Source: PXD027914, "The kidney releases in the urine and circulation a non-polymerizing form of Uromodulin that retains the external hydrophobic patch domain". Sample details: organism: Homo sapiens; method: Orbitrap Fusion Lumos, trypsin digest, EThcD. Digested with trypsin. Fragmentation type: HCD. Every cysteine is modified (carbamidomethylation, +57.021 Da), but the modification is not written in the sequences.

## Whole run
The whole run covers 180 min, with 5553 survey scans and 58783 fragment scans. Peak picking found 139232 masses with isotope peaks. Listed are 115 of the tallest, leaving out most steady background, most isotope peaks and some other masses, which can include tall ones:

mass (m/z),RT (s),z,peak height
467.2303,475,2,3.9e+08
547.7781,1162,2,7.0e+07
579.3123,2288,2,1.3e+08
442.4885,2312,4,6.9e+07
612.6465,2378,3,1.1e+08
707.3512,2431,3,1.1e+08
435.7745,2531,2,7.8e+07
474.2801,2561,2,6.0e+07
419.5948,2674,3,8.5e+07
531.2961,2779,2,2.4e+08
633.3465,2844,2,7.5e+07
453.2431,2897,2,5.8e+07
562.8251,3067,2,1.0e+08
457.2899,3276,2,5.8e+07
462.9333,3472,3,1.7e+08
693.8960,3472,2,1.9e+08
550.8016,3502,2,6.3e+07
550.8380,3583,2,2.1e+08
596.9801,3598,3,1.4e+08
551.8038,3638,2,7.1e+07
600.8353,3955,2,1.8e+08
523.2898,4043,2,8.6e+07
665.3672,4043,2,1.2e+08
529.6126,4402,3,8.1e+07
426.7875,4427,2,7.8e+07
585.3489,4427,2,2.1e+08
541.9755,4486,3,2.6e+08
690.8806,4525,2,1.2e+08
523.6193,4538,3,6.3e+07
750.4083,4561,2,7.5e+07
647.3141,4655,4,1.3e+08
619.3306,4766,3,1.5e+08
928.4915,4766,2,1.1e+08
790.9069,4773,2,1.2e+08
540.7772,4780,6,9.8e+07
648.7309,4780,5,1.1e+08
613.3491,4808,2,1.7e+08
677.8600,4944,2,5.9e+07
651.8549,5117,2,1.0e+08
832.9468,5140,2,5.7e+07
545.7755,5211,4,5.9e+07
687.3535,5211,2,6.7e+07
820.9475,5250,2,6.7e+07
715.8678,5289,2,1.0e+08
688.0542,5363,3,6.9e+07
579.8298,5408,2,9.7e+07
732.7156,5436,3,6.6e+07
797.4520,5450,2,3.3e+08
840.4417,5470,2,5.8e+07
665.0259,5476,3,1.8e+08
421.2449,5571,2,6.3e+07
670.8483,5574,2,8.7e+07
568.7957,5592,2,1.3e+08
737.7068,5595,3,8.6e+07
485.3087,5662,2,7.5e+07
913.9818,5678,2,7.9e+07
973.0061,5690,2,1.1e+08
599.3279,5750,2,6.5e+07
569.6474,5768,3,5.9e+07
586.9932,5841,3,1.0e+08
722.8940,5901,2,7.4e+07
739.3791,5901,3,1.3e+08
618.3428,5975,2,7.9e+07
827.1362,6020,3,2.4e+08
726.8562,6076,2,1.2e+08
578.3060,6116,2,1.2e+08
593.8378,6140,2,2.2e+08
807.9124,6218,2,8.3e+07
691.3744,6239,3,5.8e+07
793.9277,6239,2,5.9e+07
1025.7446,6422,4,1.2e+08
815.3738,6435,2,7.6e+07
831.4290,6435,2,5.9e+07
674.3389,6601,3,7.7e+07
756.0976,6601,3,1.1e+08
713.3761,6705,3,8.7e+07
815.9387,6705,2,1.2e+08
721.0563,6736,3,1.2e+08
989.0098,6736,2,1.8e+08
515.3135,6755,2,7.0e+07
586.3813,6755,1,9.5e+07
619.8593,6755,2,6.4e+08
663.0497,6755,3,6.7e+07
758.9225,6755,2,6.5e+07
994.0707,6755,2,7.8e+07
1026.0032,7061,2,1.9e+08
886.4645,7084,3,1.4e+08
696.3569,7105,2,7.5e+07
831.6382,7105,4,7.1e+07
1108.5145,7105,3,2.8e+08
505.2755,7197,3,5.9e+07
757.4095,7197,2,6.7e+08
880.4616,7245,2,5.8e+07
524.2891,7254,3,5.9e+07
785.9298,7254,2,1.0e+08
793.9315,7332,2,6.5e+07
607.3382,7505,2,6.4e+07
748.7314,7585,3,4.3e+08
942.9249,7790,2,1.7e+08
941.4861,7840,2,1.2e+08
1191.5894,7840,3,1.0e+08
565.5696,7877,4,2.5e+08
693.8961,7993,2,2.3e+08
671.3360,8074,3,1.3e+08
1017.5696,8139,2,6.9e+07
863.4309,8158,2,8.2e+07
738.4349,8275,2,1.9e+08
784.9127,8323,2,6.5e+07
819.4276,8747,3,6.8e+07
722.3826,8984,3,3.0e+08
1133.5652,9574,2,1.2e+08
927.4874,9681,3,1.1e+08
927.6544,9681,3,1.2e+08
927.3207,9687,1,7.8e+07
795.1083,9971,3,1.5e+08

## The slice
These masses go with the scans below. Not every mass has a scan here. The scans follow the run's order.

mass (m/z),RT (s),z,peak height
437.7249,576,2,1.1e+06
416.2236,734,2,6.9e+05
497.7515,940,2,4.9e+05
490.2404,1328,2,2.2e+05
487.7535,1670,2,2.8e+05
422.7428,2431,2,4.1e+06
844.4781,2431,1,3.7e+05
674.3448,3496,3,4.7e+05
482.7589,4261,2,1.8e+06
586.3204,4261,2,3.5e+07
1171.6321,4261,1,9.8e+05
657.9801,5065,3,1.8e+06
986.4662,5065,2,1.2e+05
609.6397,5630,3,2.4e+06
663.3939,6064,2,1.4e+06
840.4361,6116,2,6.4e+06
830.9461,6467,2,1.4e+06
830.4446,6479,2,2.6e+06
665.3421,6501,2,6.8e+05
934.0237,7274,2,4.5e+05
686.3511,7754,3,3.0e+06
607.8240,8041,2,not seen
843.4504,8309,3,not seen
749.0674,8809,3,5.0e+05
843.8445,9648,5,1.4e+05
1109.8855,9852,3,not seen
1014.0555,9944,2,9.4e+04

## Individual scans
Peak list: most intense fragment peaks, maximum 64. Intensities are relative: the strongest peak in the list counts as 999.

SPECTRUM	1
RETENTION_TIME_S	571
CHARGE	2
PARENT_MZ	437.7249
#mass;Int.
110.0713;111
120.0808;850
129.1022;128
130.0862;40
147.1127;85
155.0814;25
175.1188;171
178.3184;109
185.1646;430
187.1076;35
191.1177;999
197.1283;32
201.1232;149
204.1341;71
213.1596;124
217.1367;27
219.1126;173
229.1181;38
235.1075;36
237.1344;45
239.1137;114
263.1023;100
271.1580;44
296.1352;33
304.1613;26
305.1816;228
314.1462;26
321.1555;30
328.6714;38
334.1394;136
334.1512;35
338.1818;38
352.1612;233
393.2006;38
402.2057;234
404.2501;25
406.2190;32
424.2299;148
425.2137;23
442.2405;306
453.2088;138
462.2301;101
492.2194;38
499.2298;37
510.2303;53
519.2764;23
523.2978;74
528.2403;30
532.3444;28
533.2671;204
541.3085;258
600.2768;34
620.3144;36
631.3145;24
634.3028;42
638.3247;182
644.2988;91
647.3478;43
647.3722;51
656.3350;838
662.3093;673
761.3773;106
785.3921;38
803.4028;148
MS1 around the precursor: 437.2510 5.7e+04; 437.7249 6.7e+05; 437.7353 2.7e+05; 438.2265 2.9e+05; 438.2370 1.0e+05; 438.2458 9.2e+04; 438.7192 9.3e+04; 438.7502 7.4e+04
What each peak is:
147.1127 → y1
204.1341 → y2
305.1816 → y3
442.2405 → y4
541.3085 → y5
271.1580 → y5(2+)
656.3350 → y6
328.6714 → y6(2+)
803.4028 → y7
402.2057 → y7(2+)
219.1126 → b2
334.1394 → b3
129.1022 → y1-H2O
130.0862 → y1-NH3
187.1076 → y2-NH3
424.2299 → y4-H2O
425.2137 → y4-NH3
523.2978 → y5-H2O
638.3247 → y6-H2O
785.3921 → y7-H2O
393.2006 → y7-H2O(2+)
191.1177 → a2
235.1075 → internal FD-CO
237.1344 → internal VH
239.1137 → internal HT
263.1023 → internal FD
296.1352 → internal HTG
338.1818 → internal VHT
352.1612 → internal DVH
453.2088 → internal DVHT
499.2298 → internal FDVH
110.0713 → imm. H
120.0808 → imm. F
Peptide call: AFDVHTGK
Confidence: secure
Likely co-fragmented peptide: LVEAGTER [z=2] - y1 175.1188, b2 213.1596, y2 304.1613, y4 462.2301, y5 533.2671, y6 662.3093, y7 761.3773

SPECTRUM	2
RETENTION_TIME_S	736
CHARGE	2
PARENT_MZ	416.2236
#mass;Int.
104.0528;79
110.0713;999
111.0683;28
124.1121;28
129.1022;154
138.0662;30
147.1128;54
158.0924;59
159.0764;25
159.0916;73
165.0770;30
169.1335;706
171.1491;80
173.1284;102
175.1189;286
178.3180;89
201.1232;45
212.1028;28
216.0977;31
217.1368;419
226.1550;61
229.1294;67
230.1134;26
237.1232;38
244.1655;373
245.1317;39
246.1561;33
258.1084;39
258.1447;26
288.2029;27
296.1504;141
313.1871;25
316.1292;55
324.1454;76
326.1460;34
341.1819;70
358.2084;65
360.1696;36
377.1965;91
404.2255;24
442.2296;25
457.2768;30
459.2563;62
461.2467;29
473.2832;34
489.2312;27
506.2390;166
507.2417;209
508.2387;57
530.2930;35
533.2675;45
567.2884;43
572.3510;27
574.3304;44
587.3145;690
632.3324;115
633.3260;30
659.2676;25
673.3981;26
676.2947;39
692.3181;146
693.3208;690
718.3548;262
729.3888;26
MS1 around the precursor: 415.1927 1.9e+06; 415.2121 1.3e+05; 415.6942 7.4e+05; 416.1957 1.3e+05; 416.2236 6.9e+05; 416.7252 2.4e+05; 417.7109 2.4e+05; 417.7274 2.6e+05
What each peak is:
147.1128 → y1
244.1655 → y2
358.2084 → y3
459.2563 → y4
530.2930 → y5
587.3145 → y6
718.3548 → y7
245.1317 → b2
129.1022 → y1-H2O
226.1550 → y2-H2O
341.1819 → y3-NH3
442.2296 → y4-NH3
217.1368 → a2
212.1028 → internal GAT-H2O
230.1134 → internal GAT
104.0528 → imm. M
Peptide call: LMGATNPK
Confidence: secure

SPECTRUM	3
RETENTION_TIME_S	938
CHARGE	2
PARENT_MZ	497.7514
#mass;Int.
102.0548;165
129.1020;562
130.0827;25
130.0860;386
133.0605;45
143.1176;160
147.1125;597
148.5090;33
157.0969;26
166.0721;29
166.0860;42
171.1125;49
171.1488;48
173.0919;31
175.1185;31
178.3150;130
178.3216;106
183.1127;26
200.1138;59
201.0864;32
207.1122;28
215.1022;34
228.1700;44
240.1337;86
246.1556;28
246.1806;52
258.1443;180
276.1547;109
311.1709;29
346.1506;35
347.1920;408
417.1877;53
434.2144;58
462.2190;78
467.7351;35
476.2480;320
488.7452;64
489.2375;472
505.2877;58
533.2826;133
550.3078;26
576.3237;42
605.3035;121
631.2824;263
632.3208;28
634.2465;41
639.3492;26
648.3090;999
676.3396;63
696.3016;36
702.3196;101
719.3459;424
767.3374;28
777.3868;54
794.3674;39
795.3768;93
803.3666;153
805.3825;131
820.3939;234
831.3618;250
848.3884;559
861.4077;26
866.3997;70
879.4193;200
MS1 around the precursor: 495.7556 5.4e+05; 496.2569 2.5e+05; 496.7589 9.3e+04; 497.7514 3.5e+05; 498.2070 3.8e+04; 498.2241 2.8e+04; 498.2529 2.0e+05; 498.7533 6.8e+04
What each peak is:
147.1125 → y1
276.1547 → y2
347.1920 → y3
462.2190 → y4
632.3208 → y6
200.1138 → b1
434.2144 → b3
533.2826 → b4
648.3090 → b5
719.3459 → b6
848.3884 → b7
129.1020 → y1-H2O
130.0860 → y1-NH3
258.1443 → y2-H2O
346.1506 → b2-NH3
417.1877 → b3-NH3
631.2824 → b5-NH3
702.3196 → b6-NH3
831.3618 → b7-NH3
505.2877 → a4
820.3939 → a7
488.7452 → prec-H2O(2+)
489.2375 → prec-NH3(2+)
143.1176 → internal AV-CO
171.1125 → internal AV
173.0919 → internal AE-CO
201.0864 → internal AE
215.1022 → internal VD
102.0548 → imm. E
Peptide call: [Carbamyl]-RYAVDAEK
Confidence: probable

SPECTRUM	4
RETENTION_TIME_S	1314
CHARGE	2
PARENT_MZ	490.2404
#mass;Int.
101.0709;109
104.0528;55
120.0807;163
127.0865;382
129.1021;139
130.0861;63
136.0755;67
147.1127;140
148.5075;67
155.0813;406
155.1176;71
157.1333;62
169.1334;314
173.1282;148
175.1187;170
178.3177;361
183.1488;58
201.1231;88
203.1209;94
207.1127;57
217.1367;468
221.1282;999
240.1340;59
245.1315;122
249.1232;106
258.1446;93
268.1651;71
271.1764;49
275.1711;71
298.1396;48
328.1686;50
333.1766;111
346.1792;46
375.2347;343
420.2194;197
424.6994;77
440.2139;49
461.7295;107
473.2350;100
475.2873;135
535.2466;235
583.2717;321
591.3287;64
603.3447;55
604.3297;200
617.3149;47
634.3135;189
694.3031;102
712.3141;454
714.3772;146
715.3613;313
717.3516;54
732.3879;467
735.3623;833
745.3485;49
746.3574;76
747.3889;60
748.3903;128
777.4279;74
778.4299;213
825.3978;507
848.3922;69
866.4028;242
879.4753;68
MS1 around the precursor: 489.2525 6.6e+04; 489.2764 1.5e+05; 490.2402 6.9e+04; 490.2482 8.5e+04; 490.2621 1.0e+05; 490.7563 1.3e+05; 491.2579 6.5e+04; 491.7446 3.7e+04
What each peak is:
147.1127 → y1
333.1766 → y3
583.2717 → y5
712.3141 → y6
825.3978 → y7
461.7295 → y8(2+)
155.0813 → b2
268.1651 → b3
129.1021 → y1-H2O
130.0861 → y1-NH3
258.1446 → y2-H2O
694.3031 → y6-H2O
127.0865 → a2
136.0755 → imm. Y
Peptide call: GPLEYSGEK
Confidence: secure

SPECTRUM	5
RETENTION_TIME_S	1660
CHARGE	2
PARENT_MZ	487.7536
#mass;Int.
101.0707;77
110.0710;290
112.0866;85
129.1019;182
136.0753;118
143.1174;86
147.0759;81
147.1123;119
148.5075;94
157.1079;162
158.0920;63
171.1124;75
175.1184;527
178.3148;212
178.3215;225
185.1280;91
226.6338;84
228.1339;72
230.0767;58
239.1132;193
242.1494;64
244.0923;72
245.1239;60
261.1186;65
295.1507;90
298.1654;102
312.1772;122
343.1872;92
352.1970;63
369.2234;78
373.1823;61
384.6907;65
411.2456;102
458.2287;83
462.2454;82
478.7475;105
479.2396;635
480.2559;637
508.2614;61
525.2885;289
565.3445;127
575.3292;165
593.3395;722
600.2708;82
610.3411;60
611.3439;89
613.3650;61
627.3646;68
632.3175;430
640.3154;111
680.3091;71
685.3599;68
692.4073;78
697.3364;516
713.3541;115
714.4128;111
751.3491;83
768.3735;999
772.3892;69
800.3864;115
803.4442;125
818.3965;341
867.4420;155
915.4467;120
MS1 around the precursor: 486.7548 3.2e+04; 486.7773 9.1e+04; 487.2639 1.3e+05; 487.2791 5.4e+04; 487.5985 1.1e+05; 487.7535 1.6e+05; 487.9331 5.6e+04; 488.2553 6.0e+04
What each peak is:
175.1184 → y1
632.3175 → y5
818.3965 → y6
343.1872 → b2
600.2708 → b4
713.3541 → b5
800.3864 → b6
157.1079 → y1-H2O
158.0920 → y1-NH3
245.1239 → y2-NH3
685.3599 → a5
772.3892 → a6
478.7475 → prec-H2O(2+)
479.2396 → prec-NH3(2+)
112.0866 → imm. R-NH3
Peptide call: RWPCLSR
Confidence: secure
Likely co-fragmented peptide: HTLQLVAGDNVHR [z=3] - b2 239.1132, y2 312.1772, b3 352.1970, y3 411.2456, b4 480.2559, y4 525.2885, b5 593.3395, y5 640.3154, b6 692.4073, y6 697.3364, y7 768.3735, y8 867.4420

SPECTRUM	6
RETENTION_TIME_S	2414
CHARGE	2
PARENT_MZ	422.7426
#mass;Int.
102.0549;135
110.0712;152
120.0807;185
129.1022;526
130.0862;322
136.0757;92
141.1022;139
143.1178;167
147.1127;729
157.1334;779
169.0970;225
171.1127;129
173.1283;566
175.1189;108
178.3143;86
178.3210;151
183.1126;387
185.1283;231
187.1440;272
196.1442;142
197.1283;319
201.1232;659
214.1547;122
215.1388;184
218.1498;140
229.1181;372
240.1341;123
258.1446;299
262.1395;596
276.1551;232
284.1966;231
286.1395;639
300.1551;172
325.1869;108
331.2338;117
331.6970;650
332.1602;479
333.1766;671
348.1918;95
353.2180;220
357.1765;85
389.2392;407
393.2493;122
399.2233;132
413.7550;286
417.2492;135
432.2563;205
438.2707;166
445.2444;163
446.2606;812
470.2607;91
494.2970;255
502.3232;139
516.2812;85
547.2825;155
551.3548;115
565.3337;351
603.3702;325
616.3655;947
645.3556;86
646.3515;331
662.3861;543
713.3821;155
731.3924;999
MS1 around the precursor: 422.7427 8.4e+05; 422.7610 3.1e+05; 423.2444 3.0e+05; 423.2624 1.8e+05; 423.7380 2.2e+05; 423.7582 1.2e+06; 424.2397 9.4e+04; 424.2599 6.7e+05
What each peak is:
147.1127 → y1
262.1395 → y2
333.1766 → y3
446.2606 → y4
616.3655 → y6
731.3924 → y7
229.1181 → b2
286.1395 → b3
399.2233 → b4
129.1022 → y1-H2O
130.0862 → y1-NH3
713.3821 → y7-H2O
494.2970 → b5-H2O
565.3337 → b6-H2O
201.1232 → a2
258.1446 → a3
143.1178 → internal GI-CO
157.1334 → internal LA-CO
171.1127 → internal GI
185.1283 → internal LA
284.1966 → internal GIL
300.1551 → internal LAD
Peptide call: LDGILADK
Confidence: secure

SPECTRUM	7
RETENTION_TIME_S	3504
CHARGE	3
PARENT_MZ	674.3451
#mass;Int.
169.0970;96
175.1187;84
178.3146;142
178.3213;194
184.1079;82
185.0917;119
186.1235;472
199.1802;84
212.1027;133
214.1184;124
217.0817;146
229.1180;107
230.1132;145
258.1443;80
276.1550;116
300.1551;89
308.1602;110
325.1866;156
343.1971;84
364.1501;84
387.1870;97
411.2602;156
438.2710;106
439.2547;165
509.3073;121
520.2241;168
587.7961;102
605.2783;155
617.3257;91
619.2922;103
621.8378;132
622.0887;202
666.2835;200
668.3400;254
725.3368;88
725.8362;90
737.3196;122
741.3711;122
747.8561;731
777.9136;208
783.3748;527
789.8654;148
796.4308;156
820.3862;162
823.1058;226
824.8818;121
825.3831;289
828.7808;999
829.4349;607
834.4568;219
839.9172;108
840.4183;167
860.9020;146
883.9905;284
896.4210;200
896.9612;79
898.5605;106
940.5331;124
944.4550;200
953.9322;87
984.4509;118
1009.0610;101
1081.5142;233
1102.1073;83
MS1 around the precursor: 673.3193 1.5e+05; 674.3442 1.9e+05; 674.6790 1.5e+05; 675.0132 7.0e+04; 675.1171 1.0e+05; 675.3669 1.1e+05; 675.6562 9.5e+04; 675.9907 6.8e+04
What each peak is:
276.1550 → y2
520.2241 → y4
619.2922 → y5
829.4349 → y7
944.4550 → y8
1081.5142 → y9
747.8561 → y13(2+)
783.3748 → y14(2+)
839.9172 → y15(2+)
230.1132 → b2
343.1971 → b3
258.1443 → y2-H2O
387.1870 → y3-H2O
212.1027 → b2-H2O
325.1866 → b3-H2O
438.2710 → b4-H2O
439.2547 → b4-NH3
509.3073 → b5-H2O
587.7961 → b11-H2O(2+)
668.3400 → prec-H2O(3+)
666.2835 → internal PSTQHD
840.4183 → y15(2+) 13C
Peptide call: QTLIAPSTQHDPIVDEEK
Confidence: secure

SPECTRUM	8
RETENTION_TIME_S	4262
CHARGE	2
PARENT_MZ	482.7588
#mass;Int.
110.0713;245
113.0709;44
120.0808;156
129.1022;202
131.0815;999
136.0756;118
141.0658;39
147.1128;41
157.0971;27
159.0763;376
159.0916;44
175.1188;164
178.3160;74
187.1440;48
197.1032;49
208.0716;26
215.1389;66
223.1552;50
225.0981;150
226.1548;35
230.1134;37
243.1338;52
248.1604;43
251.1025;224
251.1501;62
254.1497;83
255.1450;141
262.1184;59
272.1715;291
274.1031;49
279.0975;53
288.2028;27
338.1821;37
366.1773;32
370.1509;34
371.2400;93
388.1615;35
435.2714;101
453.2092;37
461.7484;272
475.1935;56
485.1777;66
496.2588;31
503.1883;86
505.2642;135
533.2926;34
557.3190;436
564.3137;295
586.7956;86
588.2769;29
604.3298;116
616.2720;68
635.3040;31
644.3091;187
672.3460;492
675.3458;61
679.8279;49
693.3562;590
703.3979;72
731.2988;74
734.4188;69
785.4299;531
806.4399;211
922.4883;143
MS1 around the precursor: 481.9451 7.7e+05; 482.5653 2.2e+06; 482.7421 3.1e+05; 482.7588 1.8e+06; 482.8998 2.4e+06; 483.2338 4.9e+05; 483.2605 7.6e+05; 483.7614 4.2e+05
What each peak is:
175.1188 → y1
288.2028 → y2
435.2714 → y3
564.3137 → y4
693.3562 → y5
806.4399 → y6
159.0763 → b2
675.3458 → y5-H2O
141.0658 → b2-H2O
254.1497 → b3-H2O
131.0815 → a2
120.0808 → imm. F
Peptide call: GTIEEFLR
Confidence: probable
Likely co-fragmented peptide: SADYSHLDWVPR [z=3] - y2 272.1715, b3 274.1031, y3 371.2400, y4 557.3190, y5 672.3460, y6 785.4299, y7 922.4883

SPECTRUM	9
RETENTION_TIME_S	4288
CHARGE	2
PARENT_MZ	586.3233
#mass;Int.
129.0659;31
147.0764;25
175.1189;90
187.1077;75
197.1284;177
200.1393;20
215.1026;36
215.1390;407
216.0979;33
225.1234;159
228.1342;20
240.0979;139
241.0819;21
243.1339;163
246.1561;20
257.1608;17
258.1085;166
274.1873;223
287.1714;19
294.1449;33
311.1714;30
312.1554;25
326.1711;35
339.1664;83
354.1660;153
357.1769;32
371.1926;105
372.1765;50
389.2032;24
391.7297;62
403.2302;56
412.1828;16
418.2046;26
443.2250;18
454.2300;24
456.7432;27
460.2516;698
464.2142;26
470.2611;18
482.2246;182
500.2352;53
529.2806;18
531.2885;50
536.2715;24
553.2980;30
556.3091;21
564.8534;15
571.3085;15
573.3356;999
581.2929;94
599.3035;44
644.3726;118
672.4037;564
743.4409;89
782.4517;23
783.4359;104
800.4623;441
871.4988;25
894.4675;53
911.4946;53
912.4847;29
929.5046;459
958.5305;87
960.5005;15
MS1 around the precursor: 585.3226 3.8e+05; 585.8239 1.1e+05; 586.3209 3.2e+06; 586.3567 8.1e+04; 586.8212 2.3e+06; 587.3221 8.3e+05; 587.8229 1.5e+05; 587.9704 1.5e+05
What each peak is:
175.1189 → y1
274.1873 → y2
403.2302 → y3
460.2516 → y4
573.3356 → y5
287.1714 → y5(2+)
672.4037 → y6
800.4623 → y7
929.5046 → y8
243.1339 → b2
372.1765 → b3
500.2352 → b4
599.3035 → b5
257.1608 → y2-NH3
443.2250 → y4-NH3
556.3091 → y5-NH3
782.4517 → y7-H2O
783.4359 → y7-NH3
391.7297 → y7-H2O(2+)
911.4946 → y8-H2O
912.4847 → y8-NH3
456.7432 → y8-NH3(2+)
225.1234 → b2-H2O
354.1660 → b3-H2O
482.2246 → b4-H2O
581.2929 → b5-H2O
215.1390 → a2
571.3085 → a5
200.1393 → internal QV-CO
228.1342 → internal QV
240.0979 → internal EQ-H2O
258.1085 → internal EQ
339.1664 → internal EQV-H2O
357.1769 → internal EQV
371.1926 → internal LEQ
470.2611 → internal LEQV
Peptide call: ELEQVLGEVR
Confidence: probable

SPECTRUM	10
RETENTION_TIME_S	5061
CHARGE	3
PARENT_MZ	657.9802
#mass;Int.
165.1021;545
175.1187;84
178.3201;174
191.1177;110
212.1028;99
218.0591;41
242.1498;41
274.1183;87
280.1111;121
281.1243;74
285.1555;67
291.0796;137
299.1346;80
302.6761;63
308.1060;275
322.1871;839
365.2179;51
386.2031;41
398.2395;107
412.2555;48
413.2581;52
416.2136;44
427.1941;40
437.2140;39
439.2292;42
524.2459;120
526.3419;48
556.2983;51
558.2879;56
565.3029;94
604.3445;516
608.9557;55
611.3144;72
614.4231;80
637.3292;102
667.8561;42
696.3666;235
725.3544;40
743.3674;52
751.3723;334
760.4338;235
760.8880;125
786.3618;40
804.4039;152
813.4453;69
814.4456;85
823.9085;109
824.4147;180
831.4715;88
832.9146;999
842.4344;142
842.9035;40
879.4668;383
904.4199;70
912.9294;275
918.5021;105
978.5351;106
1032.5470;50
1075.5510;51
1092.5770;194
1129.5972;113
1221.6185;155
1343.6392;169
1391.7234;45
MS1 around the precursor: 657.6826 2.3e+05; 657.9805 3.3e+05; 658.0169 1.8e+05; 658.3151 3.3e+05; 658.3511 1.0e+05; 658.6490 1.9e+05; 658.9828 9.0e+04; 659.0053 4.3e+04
What each peak is:
175.1187 → y1
322.1871 → y2
437.2140 → y3
524.2459 → y4
637.3292 → y5
751.3723 → y6
879.4668 → y7
978.5351 → y8
1092.5770 → y9
1221.6185 → y10
611.3144 → y10(2+)
667.8561 → y11(2+)
1391.7234 → y12
696.3666 → y12(2+)
760.8880 → y13(2+)
804.4039 → y14(2+)
832.9146 → y15(2+)
912.9294 → y16(2+)
608.9557 → y16(3+)
308.1060 → b2
1075.5510 → y9-NH3
823.9085 → y15-H2O(2+)
904.4199 → y16-NH3(2+)
280.1111 → a2
218.0591 → internal CG
824.4147 → y15-H2O(2+) 13C
Peptide call: FCGSEGLENVKNLSDFR
Confidence: secure
Likely co-fragmented peptide: AGSGALTQGVPNSAGVPAAFAK [z=3] - y3 365.2179, b7 558.2879, y6 604.3445, b9 743.3674, y8 760.4338, y9 831.4715, b10 842.4344, y10 918.5021, y11 1032.5470, y12 1129.5972

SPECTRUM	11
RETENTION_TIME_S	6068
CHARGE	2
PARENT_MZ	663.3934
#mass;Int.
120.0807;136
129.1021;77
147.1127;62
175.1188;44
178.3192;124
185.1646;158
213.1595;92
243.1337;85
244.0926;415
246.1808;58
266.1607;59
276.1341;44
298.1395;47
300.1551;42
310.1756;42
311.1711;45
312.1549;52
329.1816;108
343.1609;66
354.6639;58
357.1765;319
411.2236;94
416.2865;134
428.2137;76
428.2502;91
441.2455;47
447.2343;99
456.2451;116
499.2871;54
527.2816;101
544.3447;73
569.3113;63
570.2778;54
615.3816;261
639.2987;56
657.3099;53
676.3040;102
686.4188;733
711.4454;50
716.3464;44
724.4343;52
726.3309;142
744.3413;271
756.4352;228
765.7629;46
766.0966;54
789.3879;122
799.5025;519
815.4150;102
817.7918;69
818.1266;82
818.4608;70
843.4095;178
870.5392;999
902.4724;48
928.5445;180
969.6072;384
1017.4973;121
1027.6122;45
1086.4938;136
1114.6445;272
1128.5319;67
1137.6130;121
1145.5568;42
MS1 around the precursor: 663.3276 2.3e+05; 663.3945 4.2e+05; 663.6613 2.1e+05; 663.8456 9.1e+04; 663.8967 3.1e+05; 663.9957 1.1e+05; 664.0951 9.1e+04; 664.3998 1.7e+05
What each peak is:
147.1127 → y1
246.1808 → y2
416.2865 → y4
544.3447 → y5
615.3816 → y6
686.4188 → y7
799.5025 → y8
870.5392 → y9
969.6072 → y10
244.0926 → b3
357.1765 → b4
456.2451 → b5
527.2816 → b6
129.1021 → y1-H2O
329.1816 → a4
428.2502 → a5
499.2871 → a6
185.1646 → internal LV-CO
213.1595 → internal LV
243.1337 → internal EL
300.1551 → internal GEL
Peptide call: GGELVALAAQGLVK
Confidence: secure

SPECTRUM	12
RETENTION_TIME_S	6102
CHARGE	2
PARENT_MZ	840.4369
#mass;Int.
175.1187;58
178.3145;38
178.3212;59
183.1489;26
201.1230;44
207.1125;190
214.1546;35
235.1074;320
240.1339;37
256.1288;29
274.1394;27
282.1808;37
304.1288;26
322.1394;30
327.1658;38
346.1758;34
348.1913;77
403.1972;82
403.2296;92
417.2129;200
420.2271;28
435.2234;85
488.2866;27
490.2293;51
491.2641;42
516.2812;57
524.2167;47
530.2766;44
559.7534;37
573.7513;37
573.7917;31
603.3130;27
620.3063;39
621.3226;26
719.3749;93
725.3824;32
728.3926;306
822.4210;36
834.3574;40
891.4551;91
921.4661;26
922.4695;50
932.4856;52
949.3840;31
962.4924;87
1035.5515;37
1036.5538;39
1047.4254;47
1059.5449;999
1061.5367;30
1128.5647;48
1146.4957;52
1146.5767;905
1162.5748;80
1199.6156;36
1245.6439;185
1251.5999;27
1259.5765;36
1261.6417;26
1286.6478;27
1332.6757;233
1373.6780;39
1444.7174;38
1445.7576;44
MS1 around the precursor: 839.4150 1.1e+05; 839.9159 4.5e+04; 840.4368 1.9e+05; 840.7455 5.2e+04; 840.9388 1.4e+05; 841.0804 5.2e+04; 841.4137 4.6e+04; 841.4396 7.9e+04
What each peak is:
175.1187 → y1
403.2296 → y3
728.3926 → y6
891.4551 → y7
962.4924 → y8
1059.5449 → y9
530.2766 → y9(2+)
1146.5767 → y10
573.7917 → y10(2+)
1245.6439 → y11
1332.6757 → y12
1445.7576 → y13
235.1074 → b2
348.1913 → b3
435.2234 → b4
621.3226 → b6
1128.5647 → y10-H2O
417.2129 → b4-H2O
516.2812 → b5-H2O
603.3130 → b6-H2O
207.1125 → a2
201.1230 → internal LS
256.1288 → internal SPA
274.1394 → internal SVS
Peptide call: AYLSVSPAYPIDVER
Confidence: secure

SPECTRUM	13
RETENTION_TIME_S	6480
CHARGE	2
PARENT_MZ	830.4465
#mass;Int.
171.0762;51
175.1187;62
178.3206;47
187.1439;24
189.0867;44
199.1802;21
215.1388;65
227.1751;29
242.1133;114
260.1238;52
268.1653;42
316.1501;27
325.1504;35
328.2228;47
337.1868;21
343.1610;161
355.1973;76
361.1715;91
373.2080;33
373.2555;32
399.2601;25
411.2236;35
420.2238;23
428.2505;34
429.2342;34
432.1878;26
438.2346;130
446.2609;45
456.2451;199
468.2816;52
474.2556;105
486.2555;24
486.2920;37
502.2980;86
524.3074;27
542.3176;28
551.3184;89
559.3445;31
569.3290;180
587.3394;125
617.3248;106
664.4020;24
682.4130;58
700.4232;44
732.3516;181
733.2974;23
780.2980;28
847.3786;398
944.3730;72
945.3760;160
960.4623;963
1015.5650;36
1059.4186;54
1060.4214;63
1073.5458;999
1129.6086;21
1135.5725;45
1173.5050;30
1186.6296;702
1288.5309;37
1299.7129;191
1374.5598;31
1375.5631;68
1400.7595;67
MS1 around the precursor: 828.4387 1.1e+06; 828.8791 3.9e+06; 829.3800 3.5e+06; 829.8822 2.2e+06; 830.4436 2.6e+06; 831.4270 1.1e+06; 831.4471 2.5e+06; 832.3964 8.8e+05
What each peak is:
175.1187 → y1
373.2555 → y3
502.2980 → y4
617.3248 → y5
732.3516 → y6
847.3786 → y7
960.4623 → y8
1073.5458 → y9
1186.6296 → y10
1299.7129 → y11
1400.7595 → y12
189.0867 → b2
260.1238 → b3
361.1715 → b4
474.2556 → b5
587.3394 → b6
700.4232 → b7
171.0762 → b2-H2O
242.1133 → b3-H2O
343.1610 → b4-H2O
456.2451 → b5-H2O
569.3290 → b6-H2O
682.4130 → b7-H2O
446.2609 → a5
559.3445 → a6
187.1439 → internal TL-CO
199.1802 → internal LL-CO
215.1388 → internal TL
227.1751 → internal LL
328.2228 → internal TLL
373.2080 → internal SATL
399.2601 → internal ATLL
Peptide call: TSATLLIIDDDEVVR
Confidence: secure

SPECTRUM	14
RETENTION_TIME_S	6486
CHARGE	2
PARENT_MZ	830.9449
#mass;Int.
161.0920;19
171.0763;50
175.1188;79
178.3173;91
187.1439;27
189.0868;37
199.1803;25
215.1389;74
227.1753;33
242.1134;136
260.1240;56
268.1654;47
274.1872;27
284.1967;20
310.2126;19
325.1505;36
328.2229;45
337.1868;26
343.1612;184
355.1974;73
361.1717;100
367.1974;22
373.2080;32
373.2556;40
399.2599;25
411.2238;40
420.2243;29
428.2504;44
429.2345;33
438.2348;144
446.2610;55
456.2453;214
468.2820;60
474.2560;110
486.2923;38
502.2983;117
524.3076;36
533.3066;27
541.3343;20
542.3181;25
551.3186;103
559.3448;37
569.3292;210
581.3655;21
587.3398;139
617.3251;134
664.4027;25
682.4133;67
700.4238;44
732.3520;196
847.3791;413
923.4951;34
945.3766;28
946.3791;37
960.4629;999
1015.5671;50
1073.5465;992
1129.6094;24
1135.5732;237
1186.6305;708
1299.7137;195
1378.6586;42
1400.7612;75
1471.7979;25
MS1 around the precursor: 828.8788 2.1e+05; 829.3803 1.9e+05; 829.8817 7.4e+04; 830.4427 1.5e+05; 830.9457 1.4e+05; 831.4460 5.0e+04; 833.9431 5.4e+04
What each peak is:
175.1188 → y1
274.1872 → y2
373.2556 → y3
502.2983 → y4
617.3251 → y5
732.3520 → y6
847.3791 → y7
960.4629 → y8
1073.5465 → y9
1186.6305 → y10
1299.7137 → y11
1400.7612 → y12
1471.7979 → y13
189.0868 → b2
260.1240 → b3
361.1717 → b4
474.2560 → b5
587.3398 → b6
700.4238 → b7
171.0763 → b2-H2O
242.1134 → b3-H2O
343.1612 → b4-H2O
456.2453 → b5-H2O
569.3292 → b6-H2O
682.4133 → b7-H2O
161.0920 → a2
446.2610 → a5
559.3448 → a6
187.1439 → internal TL-CO
199.1803 → internal LL-CO
215.1389 → internal TL
227.1753 → internal LL
310.2126 → internal TLL-H2O
328.2229 → internal TLL
373.2080 → internal SATL
399.2599 → internal ATLL
Peptide call: TSATLLIIDDDEVVR at M+1
Confidence: secure

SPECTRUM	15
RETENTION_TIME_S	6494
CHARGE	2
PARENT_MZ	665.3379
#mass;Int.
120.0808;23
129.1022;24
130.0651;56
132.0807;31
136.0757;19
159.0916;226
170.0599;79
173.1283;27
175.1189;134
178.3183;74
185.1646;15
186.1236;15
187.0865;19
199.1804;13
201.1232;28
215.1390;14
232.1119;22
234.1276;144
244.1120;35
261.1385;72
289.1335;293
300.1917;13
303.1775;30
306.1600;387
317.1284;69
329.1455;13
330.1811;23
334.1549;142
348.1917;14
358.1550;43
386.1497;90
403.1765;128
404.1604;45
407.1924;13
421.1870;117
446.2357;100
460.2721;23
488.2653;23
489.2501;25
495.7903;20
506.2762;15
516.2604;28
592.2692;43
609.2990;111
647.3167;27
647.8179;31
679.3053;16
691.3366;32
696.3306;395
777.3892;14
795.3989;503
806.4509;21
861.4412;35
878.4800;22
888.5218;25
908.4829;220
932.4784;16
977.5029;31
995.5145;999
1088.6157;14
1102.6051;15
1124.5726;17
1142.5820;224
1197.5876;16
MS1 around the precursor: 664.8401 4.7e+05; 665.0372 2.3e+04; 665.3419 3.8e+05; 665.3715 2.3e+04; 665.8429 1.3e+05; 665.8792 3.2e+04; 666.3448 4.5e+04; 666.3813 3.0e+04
What each peak is: no assignments
Peptide call: unassigned

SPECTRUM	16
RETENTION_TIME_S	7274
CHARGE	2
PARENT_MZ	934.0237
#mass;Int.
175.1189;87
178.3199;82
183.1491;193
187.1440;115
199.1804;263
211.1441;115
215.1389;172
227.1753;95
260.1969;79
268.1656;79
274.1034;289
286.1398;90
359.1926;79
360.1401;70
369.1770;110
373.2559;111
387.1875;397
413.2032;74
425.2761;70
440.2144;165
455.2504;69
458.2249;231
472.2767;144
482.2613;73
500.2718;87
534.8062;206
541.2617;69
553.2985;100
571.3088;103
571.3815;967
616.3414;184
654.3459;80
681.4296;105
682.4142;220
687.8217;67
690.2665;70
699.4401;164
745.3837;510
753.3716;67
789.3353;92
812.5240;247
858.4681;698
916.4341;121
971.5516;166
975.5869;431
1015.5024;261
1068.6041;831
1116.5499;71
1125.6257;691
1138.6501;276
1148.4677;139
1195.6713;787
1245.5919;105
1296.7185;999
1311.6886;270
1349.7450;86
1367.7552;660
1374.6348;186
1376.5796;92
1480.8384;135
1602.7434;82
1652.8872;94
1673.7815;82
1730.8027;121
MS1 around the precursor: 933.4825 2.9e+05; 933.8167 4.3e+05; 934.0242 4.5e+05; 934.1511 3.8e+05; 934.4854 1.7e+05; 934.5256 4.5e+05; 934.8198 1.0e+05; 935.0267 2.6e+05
What each peak is:
260.1969 → y2
571.3815 → y5
699.4401 → y6
812.5240 → y7
975.5869 → y8
1138.6501 → y9
1195.6713 → y10
1296.7185 → y11
1367.7552 → y12
1480.8384 → y13
1652.8872 → y15
215.1389 → b2
387.1875 → b4
500.2718 → b5
571.3088 → b6
681.4296 → y6-H2O
682.4142 → y6-NH3
1349.7450 → y12-H2O
369.1770 → b4-H2O
482.2613 → b5-H2O
553.2985 → b6-H2O
654.3459 → b7-H2O
187.1440 → a2
359.1926 → a4
472.2767 → a5
199.1804 → internal LL-CO
227.1753 → internal LL
274.1034 → internal TGD
286.1398 → internal GDL
425.2761 → internal PTLL
440.2144 → internal YYI
Peptide call: LTGDLATGYYIQPTLLK
Confidence: probable

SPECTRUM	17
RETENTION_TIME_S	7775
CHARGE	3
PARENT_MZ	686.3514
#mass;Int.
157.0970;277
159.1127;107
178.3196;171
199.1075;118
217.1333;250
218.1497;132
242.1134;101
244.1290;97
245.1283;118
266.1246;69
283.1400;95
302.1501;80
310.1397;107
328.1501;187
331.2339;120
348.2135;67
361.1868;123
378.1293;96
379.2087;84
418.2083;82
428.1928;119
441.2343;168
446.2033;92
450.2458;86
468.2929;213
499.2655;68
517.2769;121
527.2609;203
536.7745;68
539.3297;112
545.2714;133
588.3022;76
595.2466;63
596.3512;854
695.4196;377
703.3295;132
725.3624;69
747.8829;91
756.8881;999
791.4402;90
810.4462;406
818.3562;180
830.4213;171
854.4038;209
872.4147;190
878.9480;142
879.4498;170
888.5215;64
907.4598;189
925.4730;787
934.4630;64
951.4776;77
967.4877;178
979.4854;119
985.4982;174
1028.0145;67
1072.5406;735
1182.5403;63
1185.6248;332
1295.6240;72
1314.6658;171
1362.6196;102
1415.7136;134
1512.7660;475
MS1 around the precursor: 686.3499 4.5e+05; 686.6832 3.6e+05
What each peak is:
218.1497 → y2
331.2339 → y3
468.2929 → y4
539.3297 → y5
596.3512 → y6
695.4196 → y7
348.2135 → y7(2+)
810.4462 → y8
925.4730 → y9
1072.5406 → y10
536.7745 → y10(2+)
1185.6248 → y11
1314.6658 → y12
1415.7136 → y13
1512.7660 → y14
756.8881 → y14(2+)
830.4213 → y15(2+)
878.9480 → y16(2+)
907.4598 → y17(2+)
979.4854 → y19(2+)
157.0970 → b2
244.1290 → b3
545.2714 → b6
872.4147 → b9
985.4982 → b10
1362.6196 → b13
747.8829 → y14-H2O(2+)
283.1400 → b4-H2O
527.2609 → b6-H2O
725.3624 → b8-H2O
854.4038 → b9-H2O
967.4877 → b10-H2O
517.2769 → a6
199.1075 → internal PT
217.1333 → internal PF-CO
242.1134 → internal SGP
245.1283 → internal PF
266.1246 → internal GAH
302.1501 → internal GPF
310.1397 → internal PTE-H2O
328.1501 → internal PTE
378.1293 → internal FDD
379.2087 → internal GAHL
441.2343 → internal PTEL
588.3022 → internal PTELF
703.3295 → internal PTELFD
879.4498 → y16(2+) 13C
Peptide call: VGSGPFPTELFDDVGAHLAK
Confidence: secure

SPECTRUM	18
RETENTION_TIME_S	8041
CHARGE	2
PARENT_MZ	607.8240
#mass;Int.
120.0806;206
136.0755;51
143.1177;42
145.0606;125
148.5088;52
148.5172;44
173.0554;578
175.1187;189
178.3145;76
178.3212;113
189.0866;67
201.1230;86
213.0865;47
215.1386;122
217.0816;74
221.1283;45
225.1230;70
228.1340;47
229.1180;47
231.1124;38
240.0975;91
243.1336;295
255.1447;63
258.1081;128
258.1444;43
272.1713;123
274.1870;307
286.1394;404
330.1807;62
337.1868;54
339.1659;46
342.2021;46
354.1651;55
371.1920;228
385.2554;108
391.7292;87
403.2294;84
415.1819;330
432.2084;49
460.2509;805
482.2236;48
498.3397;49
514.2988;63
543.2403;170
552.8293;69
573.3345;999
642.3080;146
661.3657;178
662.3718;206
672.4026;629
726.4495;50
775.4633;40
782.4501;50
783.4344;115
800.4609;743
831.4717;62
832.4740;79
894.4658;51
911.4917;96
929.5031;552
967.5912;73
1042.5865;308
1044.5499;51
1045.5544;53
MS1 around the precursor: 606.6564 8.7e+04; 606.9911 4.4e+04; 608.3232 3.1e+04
Against scan 9, this peptide measures about 43.00 Da heavier. Recurring here: scan 9's y1, y2, y3, y4, y5, y6, y7 and y8. Shifted by that mass: scan 9's b2 to 286.1394, b3 to 415.1819, b4 to 543.2403, b5 to 642.3080.
What each peak is:
175.1187 → y1
274.1870 → y2
403.2294 → y3
460.2509 → y4
573.3345 → y5
672.4026 → y6
800.4609 → y7
929.5031 → y8
1042.5865 → y9
173.0554 → b1
286.1394 → b2
415.1819 → b3
543.2403 → b4
642.3080 → b5
782.4501 → y7-H2O
783.4344 → y7-NH3
391.7292 → y7-H2O(2+)
911.4917 → y8-H2O
145.0606 → a1
258.1444 → a2
201.1230 → internal EV-CO
215.1386 → internal LE-CO
225.1230 → internal LE-H2O
228.1340 → internal QV
229.1180 → internal EV
240.0975 → internal EQ-H2O
243.1336 → internal LE
258.1081 → internal EQ
371.1920 → internal LEQ
Peptide call: [Carbamyl]-ELEQVLGEVR
Confidence: probable

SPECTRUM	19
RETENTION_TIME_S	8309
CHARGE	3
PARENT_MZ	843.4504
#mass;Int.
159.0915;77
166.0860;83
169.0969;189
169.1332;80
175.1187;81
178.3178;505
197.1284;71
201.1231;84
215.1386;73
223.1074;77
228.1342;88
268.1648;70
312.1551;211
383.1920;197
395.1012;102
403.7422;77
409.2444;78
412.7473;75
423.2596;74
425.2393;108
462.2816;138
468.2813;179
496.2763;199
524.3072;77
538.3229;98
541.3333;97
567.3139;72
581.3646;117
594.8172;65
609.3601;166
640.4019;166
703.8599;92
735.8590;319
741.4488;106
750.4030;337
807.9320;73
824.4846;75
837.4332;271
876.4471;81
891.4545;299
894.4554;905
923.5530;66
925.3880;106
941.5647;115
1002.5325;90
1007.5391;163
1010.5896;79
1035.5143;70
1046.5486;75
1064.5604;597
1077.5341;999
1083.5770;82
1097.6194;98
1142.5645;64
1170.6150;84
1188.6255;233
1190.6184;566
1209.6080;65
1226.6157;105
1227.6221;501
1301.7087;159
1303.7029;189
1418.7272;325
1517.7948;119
What each peak is:
423.2596 → y3
524.3072 → y4
750.4030 → y6
837.4332 → y7
894.4554 → y8
1007.5391 → y9
1064.5604 → y10
1227.6221 → y11
541.3333 → b5
640.4019 → b6
741.4488 → b7
941.5647 → b9
1188.6255 → b11
594.8172 → b11(2+)
1301.7087 → b12
876.4471 → y8-H2O
1046.5486 → y10-H2O
1209.6080 → y11-H2O
824.4846 → b8-H2O
412.7473 → b8-H2O(2+)
923.5530 → b9-H2O
462.2816 → b9-H2O(2+)
1010.5896 → b10-H2O
1170.6150 → b11-H2O
201.1231 → internal VT
228.1342 → internal GLG
Peptide call: KDAIIVTTVSCIYGLGSPETYLK
Confidence: secure

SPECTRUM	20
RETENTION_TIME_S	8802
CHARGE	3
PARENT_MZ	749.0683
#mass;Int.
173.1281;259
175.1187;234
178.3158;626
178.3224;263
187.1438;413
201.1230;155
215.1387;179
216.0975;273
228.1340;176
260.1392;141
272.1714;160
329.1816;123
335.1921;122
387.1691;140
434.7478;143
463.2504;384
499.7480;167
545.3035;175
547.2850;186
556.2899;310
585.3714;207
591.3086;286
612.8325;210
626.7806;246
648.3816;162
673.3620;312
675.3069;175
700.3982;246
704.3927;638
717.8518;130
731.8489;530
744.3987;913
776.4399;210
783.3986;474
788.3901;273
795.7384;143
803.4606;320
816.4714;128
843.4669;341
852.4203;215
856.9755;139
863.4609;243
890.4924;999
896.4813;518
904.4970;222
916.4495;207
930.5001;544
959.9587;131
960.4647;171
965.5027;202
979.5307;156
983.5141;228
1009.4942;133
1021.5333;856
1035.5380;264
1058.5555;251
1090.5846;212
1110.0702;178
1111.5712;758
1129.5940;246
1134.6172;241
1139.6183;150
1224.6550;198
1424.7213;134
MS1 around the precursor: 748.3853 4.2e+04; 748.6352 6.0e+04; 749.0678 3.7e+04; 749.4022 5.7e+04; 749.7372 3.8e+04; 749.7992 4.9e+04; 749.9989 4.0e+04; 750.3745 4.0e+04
What each peak is:
335.1921 → y3
463.2504 → y5
591.3086 → y6
704.3927 → y7
803.4606 → y8
890.4924 → y9
1021.5333 → y10
1134.6172 → y11
783.3986 → b7
896.4813 → b8
983.5141 → b9
1111.5712 → b10
556.2899 → b10(2+)
1224.6550 → b11
612.8325 → b11(2+)
965.5027 → b9-H2O
547.2850 → b10-H2O(2+)
1424.7213 → b13-H2O
329.1816 → internal ISQ
Peptide call: LPTRDEAISQLMSVIQGATSK
Confidence: secure

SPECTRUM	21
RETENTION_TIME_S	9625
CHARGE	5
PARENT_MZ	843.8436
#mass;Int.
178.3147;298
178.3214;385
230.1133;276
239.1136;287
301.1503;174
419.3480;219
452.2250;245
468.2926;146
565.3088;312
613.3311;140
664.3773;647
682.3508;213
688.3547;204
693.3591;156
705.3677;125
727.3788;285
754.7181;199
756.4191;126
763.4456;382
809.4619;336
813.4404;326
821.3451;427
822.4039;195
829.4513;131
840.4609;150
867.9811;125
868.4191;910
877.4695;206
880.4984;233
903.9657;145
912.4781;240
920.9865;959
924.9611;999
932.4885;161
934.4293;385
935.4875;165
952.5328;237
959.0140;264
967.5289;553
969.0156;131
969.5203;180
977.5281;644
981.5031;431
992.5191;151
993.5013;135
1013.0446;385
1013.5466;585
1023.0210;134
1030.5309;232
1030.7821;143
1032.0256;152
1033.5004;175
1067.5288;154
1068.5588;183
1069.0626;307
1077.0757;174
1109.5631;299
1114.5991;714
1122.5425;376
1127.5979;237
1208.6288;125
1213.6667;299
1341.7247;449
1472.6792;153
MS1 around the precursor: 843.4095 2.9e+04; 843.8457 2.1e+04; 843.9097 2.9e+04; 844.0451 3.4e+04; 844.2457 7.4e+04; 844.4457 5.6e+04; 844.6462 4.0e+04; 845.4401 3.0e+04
What each peak is:
468.2926 → y4
809.4619 → y8
880.4984 → y9
967.5289 → y10
1114.5991 → y11
1213.6667 → y12
1341.7247 → y13
756.4191 → y15(2+)
813.4404 → y16(2+)
877.4695 → y17(2+)
920.9865 → y18(2+)
977.5281 → y19(2+)
1013.0446 → y20(2+)
1077.0757 → y21(2+)
1127.5979 → y22(2+)
239.1136 → b2
452.2250 → b4
565.3088 → b5
664.3773 → b6
763.4456 → b7
993.5013 → b9
1122.5425 → b10
868.4191 → b15(2+)
924.9611 → b16(2+)
981.5031 → b17(2+)
1032.0256 → b18(2+)
688.3547 → b18(3+)
754.7181 → b20(3+)
912.4781 → y18-NH3(2+)
969.0156 → y19-NH3(2+)
1068.5588 → y21-NH3(2+)
1023.0210 → b18-H2O(2+)
230.1133 → internal TQ
301.1503 → internal TQA
727.3788 → internal PKLCDL
969.5203 → y19-NH3(2+) 13C
1013.5466 → y20(2+) 13C
1069.0626 → y21-NH3(2+) 13C
Peptide call: THNVLVVDDEPKLCDLLTQALSQNGIQVFSAGNGLHALK
Confidence: secure

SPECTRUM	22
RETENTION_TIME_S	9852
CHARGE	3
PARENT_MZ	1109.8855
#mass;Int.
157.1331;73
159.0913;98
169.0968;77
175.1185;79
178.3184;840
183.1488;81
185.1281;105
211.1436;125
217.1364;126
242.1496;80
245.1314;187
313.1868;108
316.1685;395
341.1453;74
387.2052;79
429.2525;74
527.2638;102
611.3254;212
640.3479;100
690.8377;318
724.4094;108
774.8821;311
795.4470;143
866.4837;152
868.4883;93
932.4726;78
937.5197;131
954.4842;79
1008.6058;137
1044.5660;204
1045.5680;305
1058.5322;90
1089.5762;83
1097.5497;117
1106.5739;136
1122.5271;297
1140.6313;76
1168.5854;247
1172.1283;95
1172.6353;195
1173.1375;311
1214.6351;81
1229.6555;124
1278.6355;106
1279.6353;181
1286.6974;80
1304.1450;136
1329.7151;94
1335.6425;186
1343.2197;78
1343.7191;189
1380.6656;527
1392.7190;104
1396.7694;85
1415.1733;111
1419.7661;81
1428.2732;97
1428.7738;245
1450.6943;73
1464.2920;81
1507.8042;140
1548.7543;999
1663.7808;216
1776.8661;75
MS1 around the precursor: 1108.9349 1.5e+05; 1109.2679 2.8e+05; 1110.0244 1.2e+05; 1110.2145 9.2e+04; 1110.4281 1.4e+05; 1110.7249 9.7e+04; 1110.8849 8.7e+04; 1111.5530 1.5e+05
What each peak is:
175.1185 → y1
611.3254 → y5
724.4094 → y6
795.4470 → y7
866.4837 → y8
937.5197 → y9
1097.5497 → y10
1168.5854 → y11
1380.6656 → y13
690.8377 → y13(2+)
1548.7543 → y15
774.8821 → y15(2+)
1663.7808 → y16
1776.8661 → y17
1335.6425 → y25(2+)
245.1314 → b2
316.1685 → b3
429.2525 → b4
868.4883 → b9
640.3479 → b7-H2O
217.1364 → a2
157.1331 → internal LA-CO
169.0968 → internal PA
183.1488 → internal PL-CO
185.1281 → internal LA
211.1436 → internal PL
242.1496 → internal LAG
313.1868 → internal ALAG
Peptide call: MLALAGTPLGM[Oxidation]NFAFLDPAPDACAAALGEHLR
Confidence: secure

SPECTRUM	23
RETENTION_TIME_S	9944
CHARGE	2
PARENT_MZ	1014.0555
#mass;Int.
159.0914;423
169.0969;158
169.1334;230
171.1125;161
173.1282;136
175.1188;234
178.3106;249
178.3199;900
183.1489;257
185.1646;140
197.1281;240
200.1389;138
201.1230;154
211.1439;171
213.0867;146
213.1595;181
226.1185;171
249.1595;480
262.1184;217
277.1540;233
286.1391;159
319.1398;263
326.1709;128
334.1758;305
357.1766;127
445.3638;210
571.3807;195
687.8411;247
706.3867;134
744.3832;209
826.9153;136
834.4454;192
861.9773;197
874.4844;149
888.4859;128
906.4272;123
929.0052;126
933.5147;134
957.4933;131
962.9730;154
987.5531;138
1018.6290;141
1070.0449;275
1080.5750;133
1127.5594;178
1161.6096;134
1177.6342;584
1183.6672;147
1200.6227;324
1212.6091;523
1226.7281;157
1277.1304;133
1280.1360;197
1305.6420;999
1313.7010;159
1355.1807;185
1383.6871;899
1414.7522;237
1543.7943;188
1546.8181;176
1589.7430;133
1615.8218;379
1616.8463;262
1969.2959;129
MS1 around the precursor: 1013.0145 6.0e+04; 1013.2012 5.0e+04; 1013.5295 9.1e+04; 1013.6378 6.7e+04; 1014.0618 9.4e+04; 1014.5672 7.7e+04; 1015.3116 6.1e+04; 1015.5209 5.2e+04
What each peak is:
175.1188 → y1
1200.6227 → y10
1313.7010 → y11
1414.7522 → y12
1543.7943 → y13
213.1595 → b2
185.1646 → a2
Peptide call: VIASLETLNQELEALVER
Confidence: probable

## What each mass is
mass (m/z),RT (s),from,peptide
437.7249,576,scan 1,AFDVHTGK
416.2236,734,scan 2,LMGATNPK
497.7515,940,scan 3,[Carbamyl]-RYAVDAEK
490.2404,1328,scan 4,GPLEYSGEK
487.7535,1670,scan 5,RWPCLSR
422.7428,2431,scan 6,LDGILADK
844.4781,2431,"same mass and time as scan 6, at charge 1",LDGILADK
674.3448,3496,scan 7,QTLIAPSTQHDPIVDEEK
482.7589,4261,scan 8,GTIEEFLR
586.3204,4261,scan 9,ELEQVLGEVR
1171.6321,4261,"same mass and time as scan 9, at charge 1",ELEQVLGEVR
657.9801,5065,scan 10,FCGSEGLENVKNLSDFR
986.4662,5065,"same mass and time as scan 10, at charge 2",FCGSEGLENVKNLSDFR
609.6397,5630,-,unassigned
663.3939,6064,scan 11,GGELVALAAQGLVK
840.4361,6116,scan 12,AYLSVSPAYPIDVER
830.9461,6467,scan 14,TSATLLIIDDDEVVR at M+1
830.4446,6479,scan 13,TSATLLIIDDDEVVR
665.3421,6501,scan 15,unassigned
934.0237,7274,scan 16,LTGDLATGYYIQPTLLK
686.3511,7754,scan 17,VGSGPFPTELFDDVGAHLAK
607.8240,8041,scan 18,[Carbamyl]-ELEQVLGEVR
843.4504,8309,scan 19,KDAIIVTTVSCIYGLGSPETYLK
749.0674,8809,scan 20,LPTRDEAISQLMSVIQGATSK
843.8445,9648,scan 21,THNVLVVDDEPKLCDLLTQALSQNGIQVFSAGNGLHALK
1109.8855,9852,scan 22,MLALAGTPLGM[Oxidation]NFAFLDPAPDACAAALGEHLR
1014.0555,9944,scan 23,VIASLETLNQELEALVER